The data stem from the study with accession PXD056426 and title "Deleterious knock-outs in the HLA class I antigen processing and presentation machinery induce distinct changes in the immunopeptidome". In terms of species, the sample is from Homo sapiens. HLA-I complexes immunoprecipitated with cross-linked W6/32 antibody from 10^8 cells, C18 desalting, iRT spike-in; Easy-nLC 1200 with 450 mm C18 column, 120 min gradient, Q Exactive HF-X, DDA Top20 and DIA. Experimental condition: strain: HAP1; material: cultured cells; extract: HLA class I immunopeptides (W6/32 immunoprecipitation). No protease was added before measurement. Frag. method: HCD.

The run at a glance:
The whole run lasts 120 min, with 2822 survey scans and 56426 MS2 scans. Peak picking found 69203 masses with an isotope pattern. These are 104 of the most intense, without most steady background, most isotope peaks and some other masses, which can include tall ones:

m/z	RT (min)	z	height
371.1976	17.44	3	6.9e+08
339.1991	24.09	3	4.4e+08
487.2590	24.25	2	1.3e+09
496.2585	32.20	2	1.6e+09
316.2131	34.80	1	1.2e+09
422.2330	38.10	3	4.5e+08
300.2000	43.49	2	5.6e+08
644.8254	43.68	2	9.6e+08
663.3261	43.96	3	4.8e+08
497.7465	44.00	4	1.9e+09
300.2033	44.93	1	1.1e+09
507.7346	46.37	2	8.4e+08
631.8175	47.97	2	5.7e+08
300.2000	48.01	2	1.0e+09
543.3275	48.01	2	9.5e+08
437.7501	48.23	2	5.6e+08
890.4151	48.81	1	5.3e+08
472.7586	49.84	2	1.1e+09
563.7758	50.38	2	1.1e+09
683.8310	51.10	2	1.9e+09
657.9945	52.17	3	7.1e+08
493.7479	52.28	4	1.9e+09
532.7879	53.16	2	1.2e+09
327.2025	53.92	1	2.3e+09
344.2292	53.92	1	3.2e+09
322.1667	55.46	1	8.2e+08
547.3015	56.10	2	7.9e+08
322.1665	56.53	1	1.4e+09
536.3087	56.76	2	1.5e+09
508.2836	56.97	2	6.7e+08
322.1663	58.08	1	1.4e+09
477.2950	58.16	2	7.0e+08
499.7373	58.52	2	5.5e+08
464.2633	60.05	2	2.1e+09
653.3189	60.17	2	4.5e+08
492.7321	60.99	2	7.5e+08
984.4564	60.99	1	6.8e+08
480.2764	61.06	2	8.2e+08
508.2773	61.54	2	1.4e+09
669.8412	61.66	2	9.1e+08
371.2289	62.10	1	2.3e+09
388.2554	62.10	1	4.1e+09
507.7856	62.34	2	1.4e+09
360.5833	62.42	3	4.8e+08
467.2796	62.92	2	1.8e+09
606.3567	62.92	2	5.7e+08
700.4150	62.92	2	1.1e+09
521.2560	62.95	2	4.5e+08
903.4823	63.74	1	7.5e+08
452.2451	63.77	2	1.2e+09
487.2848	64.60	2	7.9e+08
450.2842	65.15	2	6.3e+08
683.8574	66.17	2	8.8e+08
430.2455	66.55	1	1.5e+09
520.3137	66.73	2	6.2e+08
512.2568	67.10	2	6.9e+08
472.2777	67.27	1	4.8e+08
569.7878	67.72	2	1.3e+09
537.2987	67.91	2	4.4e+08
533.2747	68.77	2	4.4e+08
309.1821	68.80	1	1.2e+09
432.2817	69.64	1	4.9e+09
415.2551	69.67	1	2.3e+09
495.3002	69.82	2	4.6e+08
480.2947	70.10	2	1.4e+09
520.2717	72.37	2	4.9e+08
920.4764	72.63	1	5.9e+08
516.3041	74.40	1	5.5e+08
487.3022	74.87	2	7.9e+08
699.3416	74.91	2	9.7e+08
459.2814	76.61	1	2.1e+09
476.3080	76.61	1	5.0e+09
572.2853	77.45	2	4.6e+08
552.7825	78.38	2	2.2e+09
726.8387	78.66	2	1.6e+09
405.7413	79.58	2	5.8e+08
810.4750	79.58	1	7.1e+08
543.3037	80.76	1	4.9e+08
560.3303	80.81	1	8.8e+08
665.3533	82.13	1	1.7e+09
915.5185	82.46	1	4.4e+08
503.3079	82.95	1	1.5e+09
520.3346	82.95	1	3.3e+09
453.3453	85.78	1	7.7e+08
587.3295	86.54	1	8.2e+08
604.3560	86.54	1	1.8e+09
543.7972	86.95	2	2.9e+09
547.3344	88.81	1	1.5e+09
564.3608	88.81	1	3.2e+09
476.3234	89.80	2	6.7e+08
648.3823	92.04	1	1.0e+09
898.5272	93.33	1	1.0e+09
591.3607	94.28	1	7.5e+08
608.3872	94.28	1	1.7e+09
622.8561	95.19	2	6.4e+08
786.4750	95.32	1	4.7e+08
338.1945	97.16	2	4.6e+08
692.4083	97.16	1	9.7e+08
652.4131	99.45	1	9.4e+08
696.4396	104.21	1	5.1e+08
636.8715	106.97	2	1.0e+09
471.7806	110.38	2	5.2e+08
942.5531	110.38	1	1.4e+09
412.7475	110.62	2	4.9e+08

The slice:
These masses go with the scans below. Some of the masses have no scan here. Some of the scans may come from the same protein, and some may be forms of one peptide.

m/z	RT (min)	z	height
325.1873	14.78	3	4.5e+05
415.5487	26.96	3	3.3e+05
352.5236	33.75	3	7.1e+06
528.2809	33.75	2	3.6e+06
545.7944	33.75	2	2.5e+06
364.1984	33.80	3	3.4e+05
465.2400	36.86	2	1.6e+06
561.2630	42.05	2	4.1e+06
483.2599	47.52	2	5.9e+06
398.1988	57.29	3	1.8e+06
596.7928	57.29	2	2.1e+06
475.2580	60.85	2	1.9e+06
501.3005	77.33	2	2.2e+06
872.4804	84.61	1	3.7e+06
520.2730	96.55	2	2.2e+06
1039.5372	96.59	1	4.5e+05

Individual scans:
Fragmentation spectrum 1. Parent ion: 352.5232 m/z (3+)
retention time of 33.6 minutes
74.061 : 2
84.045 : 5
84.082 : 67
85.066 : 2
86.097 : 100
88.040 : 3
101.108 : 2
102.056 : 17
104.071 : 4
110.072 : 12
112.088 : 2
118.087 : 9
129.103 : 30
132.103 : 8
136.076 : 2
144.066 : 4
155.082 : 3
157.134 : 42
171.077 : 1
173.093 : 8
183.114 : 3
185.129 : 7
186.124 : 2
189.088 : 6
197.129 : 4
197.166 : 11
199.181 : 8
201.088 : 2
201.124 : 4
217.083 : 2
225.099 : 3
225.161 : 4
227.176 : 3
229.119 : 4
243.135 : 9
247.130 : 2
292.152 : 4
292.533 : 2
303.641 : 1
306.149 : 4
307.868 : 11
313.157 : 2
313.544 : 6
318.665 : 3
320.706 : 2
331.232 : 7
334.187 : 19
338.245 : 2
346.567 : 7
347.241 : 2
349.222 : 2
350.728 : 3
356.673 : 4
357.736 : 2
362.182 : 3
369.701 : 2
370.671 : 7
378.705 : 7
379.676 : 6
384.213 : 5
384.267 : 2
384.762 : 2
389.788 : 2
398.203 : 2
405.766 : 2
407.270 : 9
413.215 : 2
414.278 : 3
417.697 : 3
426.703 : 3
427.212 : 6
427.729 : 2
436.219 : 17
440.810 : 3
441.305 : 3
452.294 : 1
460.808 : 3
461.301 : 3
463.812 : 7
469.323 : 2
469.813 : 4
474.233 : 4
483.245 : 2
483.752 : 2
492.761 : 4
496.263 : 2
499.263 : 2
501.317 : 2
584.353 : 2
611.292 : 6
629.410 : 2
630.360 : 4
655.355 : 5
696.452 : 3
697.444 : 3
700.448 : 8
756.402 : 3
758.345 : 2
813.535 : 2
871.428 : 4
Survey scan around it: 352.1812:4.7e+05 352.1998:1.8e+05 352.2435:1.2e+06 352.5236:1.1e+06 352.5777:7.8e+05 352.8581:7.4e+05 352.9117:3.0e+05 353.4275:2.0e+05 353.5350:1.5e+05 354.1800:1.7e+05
Peak assignments:
132.103	y1 +L
398.203	y3 +HE
655.355	y5 +TR
756.402	y6 +T
378.705	y6++
871.428	y7 +D
436.219	y7++
492.761	y8++ +L
185.129	b2 +AL
243.135	y2-H2O
369.701	y6-H2O++
427.212	y7-H2O++
483.752	y8-H2O++
157.134	a2
474.233	int(DTTR)
496.263	int(TTRH)
74.061	Imm-T
84.045	Imm-E-H2O
86.097	Imm-L/I
88.040	Imm-D
102.056	Imm-E
110.072	Imm-H
112.088	Imm-R-NH3
Candidate: ALDTTRHEL
Posterior probability: 99%
Source protein: HAUS augmin-like complex subunit 8 (HAUS8, Q9BT25)

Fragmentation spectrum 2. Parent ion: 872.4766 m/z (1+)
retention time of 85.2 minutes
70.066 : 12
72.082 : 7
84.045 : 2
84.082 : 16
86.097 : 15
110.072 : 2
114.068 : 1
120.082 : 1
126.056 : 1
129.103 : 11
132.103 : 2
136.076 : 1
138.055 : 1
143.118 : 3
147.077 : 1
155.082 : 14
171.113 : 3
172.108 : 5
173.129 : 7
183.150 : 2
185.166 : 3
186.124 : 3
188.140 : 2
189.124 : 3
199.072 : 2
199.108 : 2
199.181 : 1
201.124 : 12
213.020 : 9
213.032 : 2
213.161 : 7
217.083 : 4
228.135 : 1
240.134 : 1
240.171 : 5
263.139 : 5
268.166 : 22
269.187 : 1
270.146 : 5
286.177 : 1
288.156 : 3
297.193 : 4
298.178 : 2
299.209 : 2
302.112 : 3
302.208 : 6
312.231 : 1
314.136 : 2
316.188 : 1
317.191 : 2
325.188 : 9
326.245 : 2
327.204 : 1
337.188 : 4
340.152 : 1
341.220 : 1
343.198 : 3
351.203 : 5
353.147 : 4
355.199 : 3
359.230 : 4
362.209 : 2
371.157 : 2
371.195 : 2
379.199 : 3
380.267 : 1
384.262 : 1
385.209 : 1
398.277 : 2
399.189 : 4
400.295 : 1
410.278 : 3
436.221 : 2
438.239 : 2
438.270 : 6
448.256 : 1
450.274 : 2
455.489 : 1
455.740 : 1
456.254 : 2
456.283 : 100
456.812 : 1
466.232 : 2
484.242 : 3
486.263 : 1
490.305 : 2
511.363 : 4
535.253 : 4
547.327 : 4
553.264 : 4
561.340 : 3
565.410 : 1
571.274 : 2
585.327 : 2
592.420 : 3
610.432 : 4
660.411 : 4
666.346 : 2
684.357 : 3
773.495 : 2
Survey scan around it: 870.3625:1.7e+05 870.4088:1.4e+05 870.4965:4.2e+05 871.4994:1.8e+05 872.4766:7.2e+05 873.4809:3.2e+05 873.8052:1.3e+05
Peak assignments:
132.103	y1 +L
189.124	y2 +G
302.208	y3 +L
359.230	y4 +G
456.283	y5 +P
585.327	y6 +E
201.124	b2 +SI
288.156	b3 +S
571.274	b6 +EPG
684.357	b7 +L
171.113	y2-H2O
341.220	y4-H2O
399.189	b4-H2O
553.264	b6-H2O
666.346	b7-H2O
173.129	a2
228.135	int(GLG)
268.166	int(PGL)
314.136	int(SEP)
325.188	int(PGLG)
371.157	int(SEPG)
70.066	Imm-P
84.045	Imm-E-H2O
86.097	Imm-L/I
Candidate: SISEPGLGL
Posterior probability: 99%
Source protein: DNA-directed RNA polymerase III subunit RPC8 (POLR3H, Q9Y535)

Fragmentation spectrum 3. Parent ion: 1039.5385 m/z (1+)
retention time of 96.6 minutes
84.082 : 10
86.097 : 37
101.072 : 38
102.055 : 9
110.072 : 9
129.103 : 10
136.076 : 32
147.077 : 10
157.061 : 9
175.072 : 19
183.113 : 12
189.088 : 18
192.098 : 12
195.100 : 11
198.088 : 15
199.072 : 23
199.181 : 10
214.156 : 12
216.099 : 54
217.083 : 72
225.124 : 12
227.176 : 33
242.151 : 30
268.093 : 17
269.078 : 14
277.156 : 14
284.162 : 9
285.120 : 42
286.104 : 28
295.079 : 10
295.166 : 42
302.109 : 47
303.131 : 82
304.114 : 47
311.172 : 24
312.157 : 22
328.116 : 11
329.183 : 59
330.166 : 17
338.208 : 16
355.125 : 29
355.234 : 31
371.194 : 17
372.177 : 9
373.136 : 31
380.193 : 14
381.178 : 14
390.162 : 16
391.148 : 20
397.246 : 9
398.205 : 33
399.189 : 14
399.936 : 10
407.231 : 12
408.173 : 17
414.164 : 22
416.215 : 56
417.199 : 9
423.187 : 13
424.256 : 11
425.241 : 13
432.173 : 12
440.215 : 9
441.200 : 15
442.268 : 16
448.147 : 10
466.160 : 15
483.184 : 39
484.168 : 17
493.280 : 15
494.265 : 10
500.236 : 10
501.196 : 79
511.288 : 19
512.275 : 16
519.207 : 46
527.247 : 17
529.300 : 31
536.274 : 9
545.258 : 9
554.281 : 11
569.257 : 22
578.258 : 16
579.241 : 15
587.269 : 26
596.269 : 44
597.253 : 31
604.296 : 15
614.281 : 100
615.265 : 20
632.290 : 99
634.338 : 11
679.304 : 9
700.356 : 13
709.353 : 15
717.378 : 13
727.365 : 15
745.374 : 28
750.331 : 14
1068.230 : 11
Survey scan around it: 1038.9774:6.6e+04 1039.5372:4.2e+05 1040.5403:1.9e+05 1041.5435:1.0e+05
Peak assignments:
295.166	y2 +YL
217.083	b2 +SE
304.114	b3 +S
391.148	b4 +S
519.207	b5 +Q
632.290	b6 +L
745.374	b7 +L
277.156	y2-H2O
373.136	b4-H2O
501.196	b5-H2O
614.281	b6-H2O
615.265	b6-NH3
727.365	b7-H2O
189.088	a2
604.296	a6
717.378	a7
285.120	int(SSQ-H2O)
303.131	int(SSQ)
311.172	int(SQL-H2O)
329.183	int(SQL)
355.234	int(QLL)
416.215	int(SSQL)
432.173	int(ESSQ)
442.268	int(SQLL)
86.097	Imm-L/I
101.072	Imm-Q
102.055	Imm-E
136.076	Imm-Y
Candidate: SESSQLLYL
Posterior probability: 99%
Source protein: DNA polymerase alpha catalytic subunit (POLA1, P09884)

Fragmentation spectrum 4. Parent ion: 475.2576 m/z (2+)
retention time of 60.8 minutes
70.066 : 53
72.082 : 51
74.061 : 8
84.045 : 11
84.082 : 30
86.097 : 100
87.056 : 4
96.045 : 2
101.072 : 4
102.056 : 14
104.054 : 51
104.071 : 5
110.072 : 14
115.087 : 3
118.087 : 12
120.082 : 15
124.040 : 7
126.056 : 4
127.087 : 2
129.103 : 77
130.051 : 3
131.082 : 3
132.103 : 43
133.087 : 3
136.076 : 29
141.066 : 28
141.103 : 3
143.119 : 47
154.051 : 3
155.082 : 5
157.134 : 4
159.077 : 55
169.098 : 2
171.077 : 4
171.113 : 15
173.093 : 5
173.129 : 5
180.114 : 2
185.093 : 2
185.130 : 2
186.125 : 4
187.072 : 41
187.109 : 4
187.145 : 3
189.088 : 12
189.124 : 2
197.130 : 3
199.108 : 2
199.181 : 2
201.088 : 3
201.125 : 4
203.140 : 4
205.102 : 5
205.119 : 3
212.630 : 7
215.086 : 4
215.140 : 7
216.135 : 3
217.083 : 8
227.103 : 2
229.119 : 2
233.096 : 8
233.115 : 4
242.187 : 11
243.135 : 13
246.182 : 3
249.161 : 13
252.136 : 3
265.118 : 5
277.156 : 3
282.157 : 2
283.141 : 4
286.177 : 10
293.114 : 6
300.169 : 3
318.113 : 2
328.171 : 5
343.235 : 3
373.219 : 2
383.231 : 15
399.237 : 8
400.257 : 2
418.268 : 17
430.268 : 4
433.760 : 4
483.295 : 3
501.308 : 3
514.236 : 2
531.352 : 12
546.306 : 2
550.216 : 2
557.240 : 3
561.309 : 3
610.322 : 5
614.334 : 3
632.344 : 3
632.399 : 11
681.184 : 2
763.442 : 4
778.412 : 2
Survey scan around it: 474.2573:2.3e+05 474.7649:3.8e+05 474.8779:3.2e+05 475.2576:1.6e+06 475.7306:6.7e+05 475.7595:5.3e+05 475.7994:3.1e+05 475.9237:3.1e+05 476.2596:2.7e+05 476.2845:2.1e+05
Peak assignments:
132.103	y1 +L
203.140	y2 +A
418.268	y4 +KS
531.352	y5 +L
632.399	y6 +T
763.442	y7 +M
187.072	b2 +GE
318.113	b3 +M
185.130	y2-H2O
400.257	y4-H2O
201.125	y4-NH3++
373.219	y7-H2O++
514.236	b5-H2O
159.077	a2
343.235	int(TLK)
430.268	int(TLKS)
74.061	Imm-T
84.045	Imm-E-H2O
84.082	Imm-K-NH3
86.097	Imm-L/I
102.056	Imm-E
104.054	Imm-M
Candidate: GEMTLKSAL
Posterior probability: 99%
Source protein: Proteasome subunit alpha type-4 (PSMA4, P25789)

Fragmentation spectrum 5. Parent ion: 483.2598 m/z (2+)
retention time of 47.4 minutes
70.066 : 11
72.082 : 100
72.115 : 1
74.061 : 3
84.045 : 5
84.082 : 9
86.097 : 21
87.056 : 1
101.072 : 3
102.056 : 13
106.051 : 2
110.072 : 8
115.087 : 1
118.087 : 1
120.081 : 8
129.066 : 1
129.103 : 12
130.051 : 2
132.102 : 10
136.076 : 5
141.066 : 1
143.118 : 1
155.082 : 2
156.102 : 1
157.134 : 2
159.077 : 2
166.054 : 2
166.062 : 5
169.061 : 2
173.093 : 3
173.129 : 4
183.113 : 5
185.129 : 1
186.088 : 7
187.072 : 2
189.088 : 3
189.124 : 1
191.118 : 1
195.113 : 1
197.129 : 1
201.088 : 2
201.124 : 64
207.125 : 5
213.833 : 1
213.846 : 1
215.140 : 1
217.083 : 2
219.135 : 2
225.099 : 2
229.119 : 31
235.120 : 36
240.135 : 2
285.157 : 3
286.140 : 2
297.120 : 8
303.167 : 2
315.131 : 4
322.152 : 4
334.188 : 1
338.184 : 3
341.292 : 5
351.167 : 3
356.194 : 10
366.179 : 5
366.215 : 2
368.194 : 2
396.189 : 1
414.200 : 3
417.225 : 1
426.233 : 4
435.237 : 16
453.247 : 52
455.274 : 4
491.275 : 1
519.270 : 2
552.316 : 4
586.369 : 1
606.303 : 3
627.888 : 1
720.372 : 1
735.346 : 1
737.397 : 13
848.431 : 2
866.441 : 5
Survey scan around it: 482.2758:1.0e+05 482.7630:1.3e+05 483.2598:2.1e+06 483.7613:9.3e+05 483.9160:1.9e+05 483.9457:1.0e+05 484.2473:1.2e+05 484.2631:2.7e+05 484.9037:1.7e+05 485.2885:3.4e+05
Peak assignments:
132.102	y1 +L
219.135	y2 +S
356.194	y3 +H
453.247	y4 +P
552.316	y5 +V
737.397	y7 +GQ
866.441	y8 +E
229.119	b2 +VE
286.140	b3 +G
414.200	b4 +Q
338.184	y3-H2O
435.237	y4-H2O
720.372	y7-NH3
848.431	y8-H2O
396.189	b4-H2O
201.124	a2
159.077	int(EG-CO)
169.061	int(EG-H2O)
186.088	int(GQ)
187.072	int(EG)
197.129	int(VP)
207.125	int(PH-CO)
225.099	int(HS)
235.120	int(PH)
285.157	int(GQV)
297.120	int(EGQ-H2O)
315.131	int(EGQ)
322.152	int(PHS)
334.188	int(VPH)
70.066	Imm-P
72.082	Imm-V
84.045	Imm-E-H2O
86.097	Imm-L/I
101.072	Imm-Q
102.056	Imm-E
110.072	Imm-H
Candidate: VEGQVPHSL
Posterior probability: 99%
Source protein: F-box only protein 7 (FBXO7, Q9Y3I1)

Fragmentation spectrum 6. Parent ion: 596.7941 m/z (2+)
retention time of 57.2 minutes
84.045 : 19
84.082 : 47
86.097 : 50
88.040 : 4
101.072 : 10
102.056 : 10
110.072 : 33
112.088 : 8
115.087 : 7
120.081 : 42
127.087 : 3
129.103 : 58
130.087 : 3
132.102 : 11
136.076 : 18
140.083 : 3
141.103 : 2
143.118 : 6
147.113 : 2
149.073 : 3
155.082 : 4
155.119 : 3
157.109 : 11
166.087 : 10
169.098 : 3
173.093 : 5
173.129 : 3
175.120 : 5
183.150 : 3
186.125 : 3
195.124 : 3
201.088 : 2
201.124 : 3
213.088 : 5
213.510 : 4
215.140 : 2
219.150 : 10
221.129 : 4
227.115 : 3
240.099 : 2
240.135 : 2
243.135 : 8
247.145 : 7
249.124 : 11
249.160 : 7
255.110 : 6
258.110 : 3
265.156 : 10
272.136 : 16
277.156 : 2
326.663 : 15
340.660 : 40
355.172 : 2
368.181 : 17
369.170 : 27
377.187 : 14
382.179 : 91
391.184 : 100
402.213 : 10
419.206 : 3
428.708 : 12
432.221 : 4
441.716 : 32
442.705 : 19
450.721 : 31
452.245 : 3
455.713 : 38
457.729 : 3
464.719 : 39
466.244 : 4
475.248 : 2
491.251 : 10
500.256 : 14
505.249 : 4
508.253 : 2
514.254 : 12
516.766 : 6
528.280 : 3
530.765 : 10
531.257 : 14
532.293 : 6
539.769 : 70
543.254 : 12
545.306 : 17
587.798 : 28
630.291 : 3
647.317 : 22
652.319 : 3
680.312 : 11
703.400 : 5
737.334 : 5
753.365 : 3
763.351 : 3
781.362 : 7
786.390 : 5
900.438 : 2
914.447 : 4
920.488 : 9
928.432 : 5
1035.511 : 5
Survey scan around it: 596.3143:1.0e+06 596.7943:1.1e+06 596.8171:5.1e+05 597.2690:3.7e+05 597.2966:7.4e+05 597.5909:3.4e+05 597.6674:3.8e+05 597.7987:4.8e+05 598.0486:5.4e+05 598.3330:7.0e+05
Peak assignments:
166.087	y1 +F
265.156	y2 +V
543.254	b4
680.312	b5 +H
340.660	b5++
781.362	b6 +T
391.184	b6++
928.432	b7 +F
464.719	b7++
514.254	b8++ +V
247.145	y2-H2O
763.351	b6-H2O
382.179	b6-H2O++
455.713	b7-H2O++
505.249	b8-H2O++
652.319	a5
753.365	a6
900.438	a7
84.045	Imm-E-H2O
101.072	Imm-Q
102.056	Imm-E
110.072	Imm-H
112.088	Imm-R-NH3
120.081	Imm-F
Candidate: REQEHTFVF
Posterior probability: 99%
Source protein: Band 4.1-like protein 4B (EPB41L4B, Q9H329)

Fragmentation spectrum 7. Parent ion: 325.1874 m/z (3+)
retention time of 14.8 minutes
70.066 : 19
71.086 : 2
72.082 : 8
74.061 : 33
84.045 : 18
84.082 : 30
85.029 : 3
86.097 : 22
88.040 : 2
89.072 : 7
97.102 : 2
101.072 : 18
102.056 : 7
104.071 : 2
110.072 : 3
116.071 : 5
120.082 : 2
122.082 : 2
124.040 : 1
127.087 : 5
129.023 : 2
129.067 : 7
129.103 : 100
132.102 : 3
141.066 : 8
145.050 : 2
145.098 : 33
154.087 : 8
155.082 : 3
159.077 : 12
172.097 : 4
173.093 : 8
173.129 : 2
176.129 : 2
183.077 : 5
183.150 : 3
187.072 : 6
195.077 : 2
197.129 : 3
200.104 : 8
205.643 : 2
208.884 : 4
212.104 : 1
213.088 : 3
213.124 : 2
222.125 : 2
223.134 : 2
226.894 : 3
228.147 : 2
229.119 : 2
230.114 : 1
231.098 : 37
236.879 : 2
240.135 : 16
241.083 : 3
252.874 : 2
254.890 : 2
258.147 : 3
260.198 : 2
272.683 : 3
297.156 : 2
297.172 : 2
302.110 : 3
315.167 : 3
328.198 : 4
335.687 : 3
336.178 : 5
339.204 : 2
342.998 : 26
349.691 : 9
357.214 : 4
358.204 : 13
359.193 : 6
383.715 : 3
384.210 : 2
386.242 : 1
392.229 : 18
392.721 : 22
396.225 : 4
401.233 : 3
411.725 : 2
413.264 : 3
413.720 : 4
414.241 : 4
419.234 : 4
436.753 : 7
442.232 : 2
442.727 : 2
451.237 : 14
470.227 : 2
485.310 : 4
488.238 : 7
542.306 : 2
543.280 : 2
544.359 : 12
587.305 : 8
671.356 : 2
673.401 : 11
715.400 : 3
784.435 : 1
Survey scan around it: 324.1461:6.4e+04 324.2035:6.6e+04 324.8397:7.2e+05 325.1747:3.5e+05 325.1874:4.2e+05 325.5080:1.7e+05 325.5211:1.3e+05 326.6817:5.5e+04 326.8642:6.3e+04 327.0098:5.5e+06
Peak assignments:
132.102	y1 +L
260.198	y2 +K
544.359	y5 +GAR
272.683	y5++
673.401	y6 +E
401.233	y7++ +Q
436.753	y8++ +A
173.093	b2 +TA
328.198	y6-H2O++
784.435	y7-NH3
392.229	y7-H2O++
392.721	y7-NH3++
155.082	b2-H2O
74.061	a1
145.098	a2
413.264	int(GARK)
84.045	Imm-E-H2O
84.082	Imm-K-NH3
86.097	Imm-L/I
101.072	Imm-Q
102.056	Imm-E
Candidate: TAQEGARKL
Posterior probability: 99%
Source protein: Zinc finger protein 106 (ZNF106, Q9H2Y7)

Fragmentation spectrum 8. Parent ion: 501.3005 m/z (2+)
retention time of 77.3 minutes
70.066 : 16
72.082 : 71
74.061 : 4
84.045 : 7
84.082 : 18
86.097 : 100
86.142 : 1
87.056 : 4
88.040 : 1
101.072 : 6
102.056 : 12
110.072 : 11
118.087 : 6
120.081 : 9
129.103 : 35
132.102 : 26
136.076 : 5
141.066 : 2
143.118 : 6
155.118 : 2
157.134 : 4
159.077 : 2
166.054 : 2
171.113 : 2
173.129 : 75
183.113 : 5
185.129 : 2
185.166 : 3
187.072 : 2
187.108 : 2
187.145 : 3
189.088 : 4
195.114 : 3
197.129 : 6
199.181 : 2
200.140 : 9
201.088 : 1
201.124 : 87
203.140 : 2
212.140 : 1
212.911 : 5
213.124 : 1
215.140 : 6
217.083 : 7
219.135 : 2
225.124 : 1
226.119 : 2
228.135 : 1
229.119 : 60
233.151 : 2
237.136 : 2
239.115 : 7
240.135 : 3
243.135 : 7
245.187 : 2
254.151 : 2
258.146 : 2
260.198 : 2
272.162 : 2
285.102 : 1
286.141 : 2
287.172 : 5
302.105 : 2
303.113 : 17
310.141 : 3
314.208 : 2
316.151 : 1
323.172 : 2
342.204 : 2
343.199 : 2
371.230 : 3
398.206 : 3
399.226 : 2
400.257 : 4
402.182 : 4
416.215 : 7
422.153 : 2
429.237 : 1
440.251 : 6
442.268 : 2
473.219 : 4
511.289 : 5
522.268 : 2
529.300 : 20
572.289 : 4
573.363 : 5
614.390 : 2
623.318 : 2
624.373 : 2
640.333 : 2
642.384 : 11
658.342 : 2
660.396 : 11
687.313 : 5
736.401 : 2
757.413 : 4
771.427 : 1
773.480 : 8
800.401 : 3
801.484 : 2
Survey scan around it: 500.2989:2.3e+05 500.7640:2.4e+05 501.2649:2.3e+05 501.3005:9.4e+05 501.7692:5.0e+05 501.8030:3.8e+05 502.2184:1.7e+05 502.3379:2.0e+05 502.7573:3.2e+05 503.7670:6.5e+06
Peak assignments:
132.102	y1 +I
245.187	y2 +L
573.363	y5 +AKE
660.396	y6 +S
773.480	y7 +I
229.119	b2 +VE
342.204	b3 +I
429.237	b4 +S
757.413	b7 +AKE
642.384	y6-H2O
201.124	a2
314.208	a3
141.066	int(SA-H2O)
159.077	int(SA)
200.140	int(AK)
215.140	int(EI-CO)
225.124	int(EI-H2O)
240.135	int(KE-H2O)
243.135	int(EI)
254.151	int(ISA-H2O)
258.146	int(KE)
272.162	int(ISA)
287.172	int(SAK)
371.230	int(KEL)
400.257	int(ISAK)
416.215	int(SAKE)
442.268	int(AKEL)
72.082	Imm-V
84.045	Imm-E-H2O
84.082	Imm-K-NH3
86.097	Imm-L/I
102.056	Imm-E
Candidate: VEISAKELI
Posterior probability: 50%
Next best: TIGKEIIDL, probability 40%
Different peptides fit this precursor.
Source protein: DNA polymerase alpha catalytic subunit (POLA1, P09884), if the peptide is right

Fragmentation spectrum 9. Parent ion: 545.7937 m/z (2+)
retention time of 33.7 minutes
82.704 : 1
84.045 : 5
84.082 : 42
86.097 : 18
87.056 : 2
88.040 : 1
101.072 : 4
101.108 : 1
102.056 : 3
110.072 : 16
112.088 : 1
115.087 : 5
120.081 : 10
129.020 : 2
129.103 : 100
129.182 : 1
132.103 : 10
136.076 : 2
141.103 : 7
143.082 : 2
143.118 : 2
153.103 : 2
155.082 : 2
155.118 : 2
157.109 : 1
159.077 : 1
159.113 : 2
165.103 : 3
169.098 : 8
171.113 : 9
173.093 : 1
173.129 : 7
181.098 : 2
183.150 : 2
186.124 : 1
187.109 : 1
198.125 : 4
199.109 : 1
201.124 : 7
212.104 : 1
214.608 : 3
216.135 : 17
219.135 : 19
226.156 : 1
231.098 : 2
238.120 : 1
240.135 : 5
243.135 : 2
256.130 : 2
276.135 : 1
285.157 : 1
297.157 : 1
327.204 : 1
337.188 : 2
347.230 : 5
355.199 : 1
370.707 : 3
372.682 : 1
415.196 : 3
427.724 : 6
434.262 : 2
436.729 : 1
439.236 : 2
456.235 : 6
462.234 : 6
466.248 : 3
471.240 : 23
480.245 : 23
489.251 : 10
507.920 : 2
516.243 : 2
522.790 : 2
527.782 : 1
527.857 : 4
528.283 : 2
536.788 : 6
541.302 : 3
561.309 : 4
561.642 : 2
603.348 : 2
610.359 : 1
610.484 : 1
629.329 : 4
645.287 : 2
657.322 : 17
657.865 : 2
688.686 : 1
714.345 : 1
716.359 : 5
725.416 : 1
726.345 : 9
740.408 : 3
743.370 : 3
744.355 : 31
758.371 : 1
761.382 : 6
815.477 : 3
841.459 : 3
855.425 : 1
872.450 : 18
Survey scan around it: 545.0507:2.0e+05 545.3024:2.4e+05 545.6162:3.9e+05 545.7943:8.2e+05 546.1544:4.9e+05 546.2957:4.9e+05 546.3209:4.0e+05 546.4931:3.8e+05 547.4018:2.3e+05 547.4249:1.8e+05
Peak assignments:
132.103	y1 +L
219.135	y2 +S
347.230	y3 +K
434.262	y4 +S
415.196	b3 +REE
657.322	b5 +EL
744.355	b6 +S
372.682	b6++
872.450	b7 +K
436.729	b7++
480.245	b8++ +S
201.124	y2-H2O
726.345	b6-H2O
855.425	b7-NH3
427.724	b7-H2O++
471.240	b8-H2O++
629.329	a5
716.359	a6
536.788	p-H2O++
84.045	Imm-E-H2O
84.082	Imm-K-NH3
86.097	Imm-L/I
101.108	Imm-K
102.056	Imm-E
112.088	Imm-R-NH3
Candidate: REEELSKSL
Posterior probability: 99%
Source protein: Zinc finger protein 106 (ZNF106, Q9H2Y7)

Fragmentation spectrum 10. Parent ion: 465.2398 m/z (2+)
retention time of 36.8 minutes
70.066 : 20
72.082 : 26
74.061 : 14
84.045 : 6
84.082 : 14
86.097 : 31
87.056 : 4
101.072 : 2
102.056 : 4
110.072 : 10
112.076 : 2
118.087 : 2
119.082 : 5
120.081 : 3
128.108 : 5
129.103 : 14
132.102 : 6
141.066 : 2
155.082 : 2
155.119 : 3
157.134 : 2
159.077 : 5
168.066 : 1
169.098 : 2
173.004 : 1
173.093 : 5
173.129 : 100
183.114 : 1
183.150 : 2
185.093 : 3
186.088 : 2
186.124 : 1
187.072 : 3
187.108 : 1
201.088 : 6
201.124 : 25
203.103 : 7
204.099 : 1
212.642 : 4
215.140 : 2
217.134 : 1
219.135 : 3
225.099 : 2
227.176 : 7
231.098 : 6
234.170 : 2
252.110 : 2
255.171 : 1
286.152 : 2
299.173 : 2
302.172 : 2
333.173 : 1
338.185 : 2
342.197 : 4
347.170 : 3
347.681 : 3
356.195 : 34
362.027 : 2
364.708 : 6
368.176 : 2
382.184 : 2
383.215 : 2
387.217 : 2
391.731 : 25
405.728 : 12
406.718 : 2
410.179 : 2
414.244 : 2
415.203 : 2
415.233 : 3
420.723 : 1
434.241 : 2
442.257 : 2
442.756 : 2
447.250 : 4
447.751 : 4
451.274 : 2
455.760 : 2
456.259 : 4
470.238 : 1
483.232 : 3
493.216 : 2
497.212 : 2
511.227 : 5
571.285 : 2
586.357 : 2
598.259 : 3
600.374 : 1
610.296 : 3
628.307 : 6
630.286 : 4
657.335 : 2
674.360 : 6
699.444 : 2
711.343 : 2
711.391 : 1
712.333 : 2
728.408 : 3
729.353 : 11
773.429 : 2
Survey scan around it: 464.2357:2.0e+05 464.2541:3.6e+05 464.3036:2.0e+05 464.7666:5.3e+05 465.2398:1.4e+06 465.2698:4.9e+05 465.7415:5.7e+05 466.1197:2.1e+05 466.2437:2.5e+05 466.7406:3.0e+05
Peak assignments:
132.102	y1 +I
219.135	y2 +S
356.195	y3 +H
470.238	y4 +N
571.285	y5 +T
628.307	y6 +G
729.353	y7 +T
201.124	b2 +SL
302.172	b3 +T
711.343	b7
338.185	y3-H2O
610.296	y6-H2O
712.333	y7-NH3
183.114	b2-H2O
347.170	b7-H2O++
173.129	a2
141.066	int(TG-H2O)
159.077	int(TG)
215.140	int(LT)
225.099	int(HS)
252.110	int(NH)
410.179	int(GTNH)
74.061	Imm-T
86.097	Imm-L/I
87.056	Imm-N
110.072	Imm-H
Candidate: SLTGTNHSI
Posterior probability: 99%
Source protein: Alpha- and gamma-adaptin-binding protein p34 (AAGAB, Q6PD74)

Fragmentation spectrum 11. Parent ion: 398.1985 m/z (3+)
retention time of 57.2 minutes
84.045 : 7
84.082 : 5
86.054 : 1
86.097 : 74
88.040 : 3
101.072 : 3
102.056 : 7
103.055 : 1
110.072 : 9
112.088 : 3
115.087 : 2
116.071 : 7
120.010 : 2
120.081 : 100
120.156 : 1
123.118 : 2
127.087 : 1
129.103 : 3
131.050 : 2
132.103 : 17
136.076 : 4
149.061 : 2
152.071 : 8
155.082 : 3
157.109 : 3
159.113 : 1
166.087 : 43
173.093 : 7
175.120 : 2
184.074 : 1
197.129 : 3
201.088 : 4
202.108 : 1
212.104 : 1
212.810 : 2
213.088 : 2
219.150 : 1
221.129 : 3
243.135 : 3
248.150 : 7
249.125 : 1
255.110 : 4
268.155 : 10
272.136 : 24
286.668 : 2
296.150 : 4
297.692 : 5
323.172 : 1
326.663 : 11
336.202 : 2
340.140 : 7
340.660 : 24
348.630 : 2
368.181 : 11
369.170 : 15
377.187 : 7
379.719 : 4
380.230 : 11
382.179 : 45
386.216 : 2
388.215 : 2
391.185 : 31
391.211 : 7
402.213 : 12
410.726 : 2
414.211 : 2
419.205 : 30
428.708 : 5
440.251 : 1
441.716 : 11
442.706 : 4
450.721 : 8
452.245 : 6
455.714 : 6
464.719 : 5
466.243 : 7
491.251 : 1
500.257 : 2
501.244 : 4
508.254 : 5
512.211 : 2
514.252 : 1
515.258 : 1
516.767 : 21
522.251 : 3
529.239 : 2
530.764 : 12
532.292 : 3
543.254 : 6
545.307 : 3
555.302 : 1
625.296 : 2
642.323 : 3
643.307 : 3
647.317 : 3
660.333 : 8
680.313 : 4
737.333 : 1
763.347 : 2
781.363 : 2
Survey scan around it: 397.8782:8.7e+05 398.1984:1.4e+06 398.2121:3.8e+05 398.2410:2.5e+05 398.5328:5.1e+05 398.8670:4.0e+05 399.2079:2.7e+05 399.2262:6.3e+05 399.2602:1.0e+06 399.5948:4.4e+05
The same neutral mass as scan 6, at another charge and at about the same time. Shared peaks include that scan's b4, b5, b5++, b6, b6++, b7++, b8++ and y1.
Peak assignments:
166.087	y1 +F
414.211	b3 +REQ
543.254	b4 +E
680.313	b5 +H
340.660	b5++
781.363	b6 +T
391.185	b6++
464.719	b7++ +F
514.252	b8++ +V
763.347	b6-H2O
382.179	b6-H2O++
455.714	b7-H2O++
386.216	a3
515.258	a4
84.045	Imm-E-H2O
101.072	Imm-Q
102.056	Imm-E
110.072	Imm-H
112.088	Imm-R-NH3
120.081	Imm-F
Candidate: REQEHTFVF
Posterior probability: 99%
Source protein: Band 4.1-like protein 4B (EPB41L4B, Q9H329)

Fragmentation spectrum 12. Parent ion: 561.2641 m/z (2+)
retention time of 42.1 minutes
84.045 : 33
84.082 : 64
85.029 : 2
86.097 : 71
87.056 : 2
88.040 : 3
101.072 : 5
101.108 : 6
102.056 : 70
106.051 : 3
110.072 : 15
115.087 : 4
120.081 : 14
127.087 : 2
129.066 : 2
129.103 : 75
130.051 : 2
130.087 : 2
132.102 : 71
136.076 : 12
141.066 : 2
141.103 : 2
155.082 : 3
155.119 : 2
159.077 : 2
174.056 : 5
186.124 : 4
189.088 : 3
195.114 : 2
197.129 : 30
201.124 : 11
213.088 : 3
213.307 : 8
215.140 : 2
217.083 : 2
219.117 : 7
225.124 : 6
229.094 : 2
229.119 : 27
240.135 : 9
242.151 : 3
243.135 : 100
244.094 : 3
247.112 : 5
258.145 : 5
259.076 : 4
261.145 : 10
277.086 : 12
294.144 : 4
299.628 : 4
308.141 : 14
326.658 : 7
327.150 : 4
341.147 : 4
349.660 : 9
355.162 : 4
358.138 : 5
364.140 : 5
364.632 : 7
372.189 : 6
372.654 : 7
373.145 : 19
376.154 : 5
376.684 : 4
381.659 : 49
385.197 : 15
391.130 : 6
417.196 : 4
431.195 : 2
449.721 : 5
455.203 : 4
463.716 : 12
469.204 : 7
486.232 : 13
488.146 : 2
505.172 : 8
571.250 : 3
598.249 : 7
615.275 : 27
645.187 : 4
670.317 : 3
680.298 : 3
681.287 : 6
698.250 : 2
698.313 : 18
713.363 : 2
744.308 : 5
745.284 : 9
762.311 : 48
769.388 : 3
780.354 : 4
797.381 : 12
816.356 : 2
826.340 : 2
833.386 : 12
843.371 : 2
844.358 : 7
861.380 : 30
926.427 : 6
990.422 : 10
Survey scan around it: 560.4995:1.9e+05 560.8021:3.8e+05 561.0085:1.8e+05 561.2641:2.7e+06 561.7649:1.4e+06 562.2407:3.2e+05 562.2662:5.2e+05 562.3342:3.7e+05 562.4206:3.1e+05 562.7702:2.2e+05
Peak assignments:
132.102	y1 +L
261.145	y2 +E
258.145	b2 +KE
372.189	b3 +N
486.232	b4 +N
615.275	b5 +E
308.141	b5++
762.311	b6 +M[+15.9949]
381.659	b6++
861.380	b7 +V
431.195	b7++
990.422	b8 +E
243.135	y2-H2O
240.135	b2-H2O
355.162	b3-NH3
469.204	b4-NH3
598.249	b5-NH3
299.628	b5-NH3++
698.313	b6-CH4SO
745.284	b6-NH3
372.654	b6-H2O++
373.145	b6-NH3++
797.381	b7-CH4SO
843.371	b7-H2O
844.358	b7-NH3
926.427	b8-CH4SO
101.108	a1
833.386	a7
201.124	int(VE-CO)
219.117	int(M[+15.9949]V-CO)
229.094	int(NN)
229.119	int(VE)
244.094	int(EN)
247.112	int(M[+15.9949]V)
259.076	int(EM[+15.9949]-H2O)
277.086	int(EM[+15.9949])
358.138	int(ENN)
376.154	int(EM[+15.9949]V)
391.130	int(NEM[+15.9949])
505.172	int(NNEM[+15.9949])
84.045	Imm-E-H2O
84.082	Imm-K-NH3
86.097	Imm-L/I
87.056	Imm-N
102.056	Imm-E
Candidate: KENNEM[+15.9949]VEL
Posterior probability: 99%
Source protein: Protein bicaudal D homolog 1 (BICD1, Q96G01)

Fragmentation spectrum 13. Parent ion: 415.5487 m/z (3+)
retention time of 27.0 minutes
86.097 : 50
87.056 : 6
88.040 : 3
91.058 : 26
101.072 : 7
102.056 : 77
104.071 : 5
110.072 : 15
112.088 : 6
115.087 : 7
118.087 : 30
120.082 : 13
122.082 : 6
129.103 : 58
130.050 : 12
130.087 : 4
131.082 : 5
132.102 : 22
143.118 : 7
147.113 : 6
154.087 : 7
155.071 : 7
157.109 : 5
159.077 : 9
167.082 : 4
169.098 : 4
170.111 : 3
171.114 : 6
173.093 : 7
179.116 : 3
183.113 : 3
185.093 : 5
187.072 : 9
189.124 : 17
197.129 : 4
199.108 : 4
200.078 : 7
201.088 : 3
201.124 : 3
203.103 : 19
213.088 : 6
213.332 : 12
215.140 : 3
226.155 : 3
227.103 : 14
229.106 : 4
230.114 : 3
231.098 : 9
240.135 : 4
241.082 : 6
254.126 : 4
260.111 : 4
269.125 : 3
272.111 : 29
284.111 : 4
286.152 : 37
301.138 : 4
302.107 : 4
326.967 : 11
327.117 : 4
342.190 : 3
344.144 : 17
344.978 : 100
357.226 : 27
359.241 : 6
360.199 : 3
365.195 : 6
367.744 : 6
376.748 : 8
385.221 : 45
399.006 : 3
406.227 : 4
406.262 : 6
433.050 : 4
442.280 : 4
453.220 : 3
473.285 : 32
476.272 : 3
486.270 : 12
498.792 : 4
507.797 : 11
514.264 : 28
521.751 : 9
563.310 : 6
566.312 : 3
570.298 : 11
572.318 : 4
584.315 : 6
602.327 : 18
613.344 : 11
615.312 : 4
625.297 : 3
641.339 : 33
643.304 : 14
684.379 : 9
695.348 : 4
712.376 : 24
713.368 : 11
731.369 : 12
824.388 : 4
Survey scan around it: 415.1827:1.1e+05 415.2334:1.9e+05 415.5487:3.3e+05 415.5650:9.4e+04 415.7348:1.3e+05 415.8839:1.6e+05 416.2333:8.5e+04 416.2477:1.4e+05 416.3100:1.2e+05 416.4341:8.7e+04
Peak assignments:
132.102	y1 +L
359.241	y3 +RA
473.285	y4 +N
602.327	y5 +E
731.369	y6 +E
286.152	b2 +RE
385.221	b3 +V
514.264	b4 +E
643.304	b5 +E
521.751	b8++ +ENR
584.315	y5-H2O
269.125	b2-NH3
625.297	b5-H2O
357.226	a3
486.270	a4
615.312	a5
342.190	int(NRA)
86.097	Imm-L/I
87.056	Imm-N
102.056	Imm-E
112.088	Imm-R-NH3
Candidate: REVEEENRAL
Posterior probability: 99%
Source protein: Xylosyl- and glucuronyltransferase LARGE1 (LARGE1, O95461)

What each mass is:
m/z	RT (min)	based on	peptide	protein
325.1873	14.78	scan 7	TAQEGARKL	ZNF106
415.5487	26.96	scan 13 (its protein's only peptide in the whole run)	REVEEENRAL	LARGE1 (rests on one peptide)
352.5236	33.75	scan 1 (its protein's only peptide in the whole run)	ALDTTRHEL	HAUS8 (rests on one peptide)
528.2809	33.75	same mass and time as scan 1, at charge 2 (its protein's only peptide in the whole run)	ALDTTRHEL	HAUS8 (rests on one peptide)
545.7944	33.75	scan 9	REEELSKSL	ZNF106
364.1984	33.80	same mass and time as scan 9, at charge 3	REEELSKSL	ZNF106
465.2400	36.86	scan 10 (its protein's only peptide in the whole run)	SLTGTNHSI	AAGAB (rests on one peptide)
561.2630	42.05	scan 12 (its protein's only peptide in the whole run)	KENNEM[+15.9949]VEL	BICD1 (rests on one peptide)
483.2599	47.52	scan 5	VEGQVPHSL	FBXO7
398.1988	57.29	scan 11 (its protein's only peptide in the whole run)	REQEHTFVF	EPB41L4B (rests on one peptide)
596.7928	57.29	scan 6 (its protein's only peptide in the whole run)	REQEHTFVF	EPB41L4B (rests on one peptide)
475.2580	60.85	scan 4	GEMTLKSAL	PSMA4
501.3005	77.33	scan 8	VEISAKELI (only a guess)	POLA1, if the peptide is right
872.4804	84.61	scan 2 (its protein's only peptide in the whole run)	SISEPGLGL	POLR3H (rests on one peptide)
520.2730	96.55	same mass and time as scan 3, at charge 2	SESSQLLYL	POLA1
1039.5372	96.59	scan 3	SESSQLLYL	POLA1

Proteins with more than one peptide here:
- Scans 7 and 9: 2 peptides of Zinc finger protein 106 (ZNF106, Q9H2Y7). These scans cover residues 1059-1067 and 1664-1672 of its 1883 residues.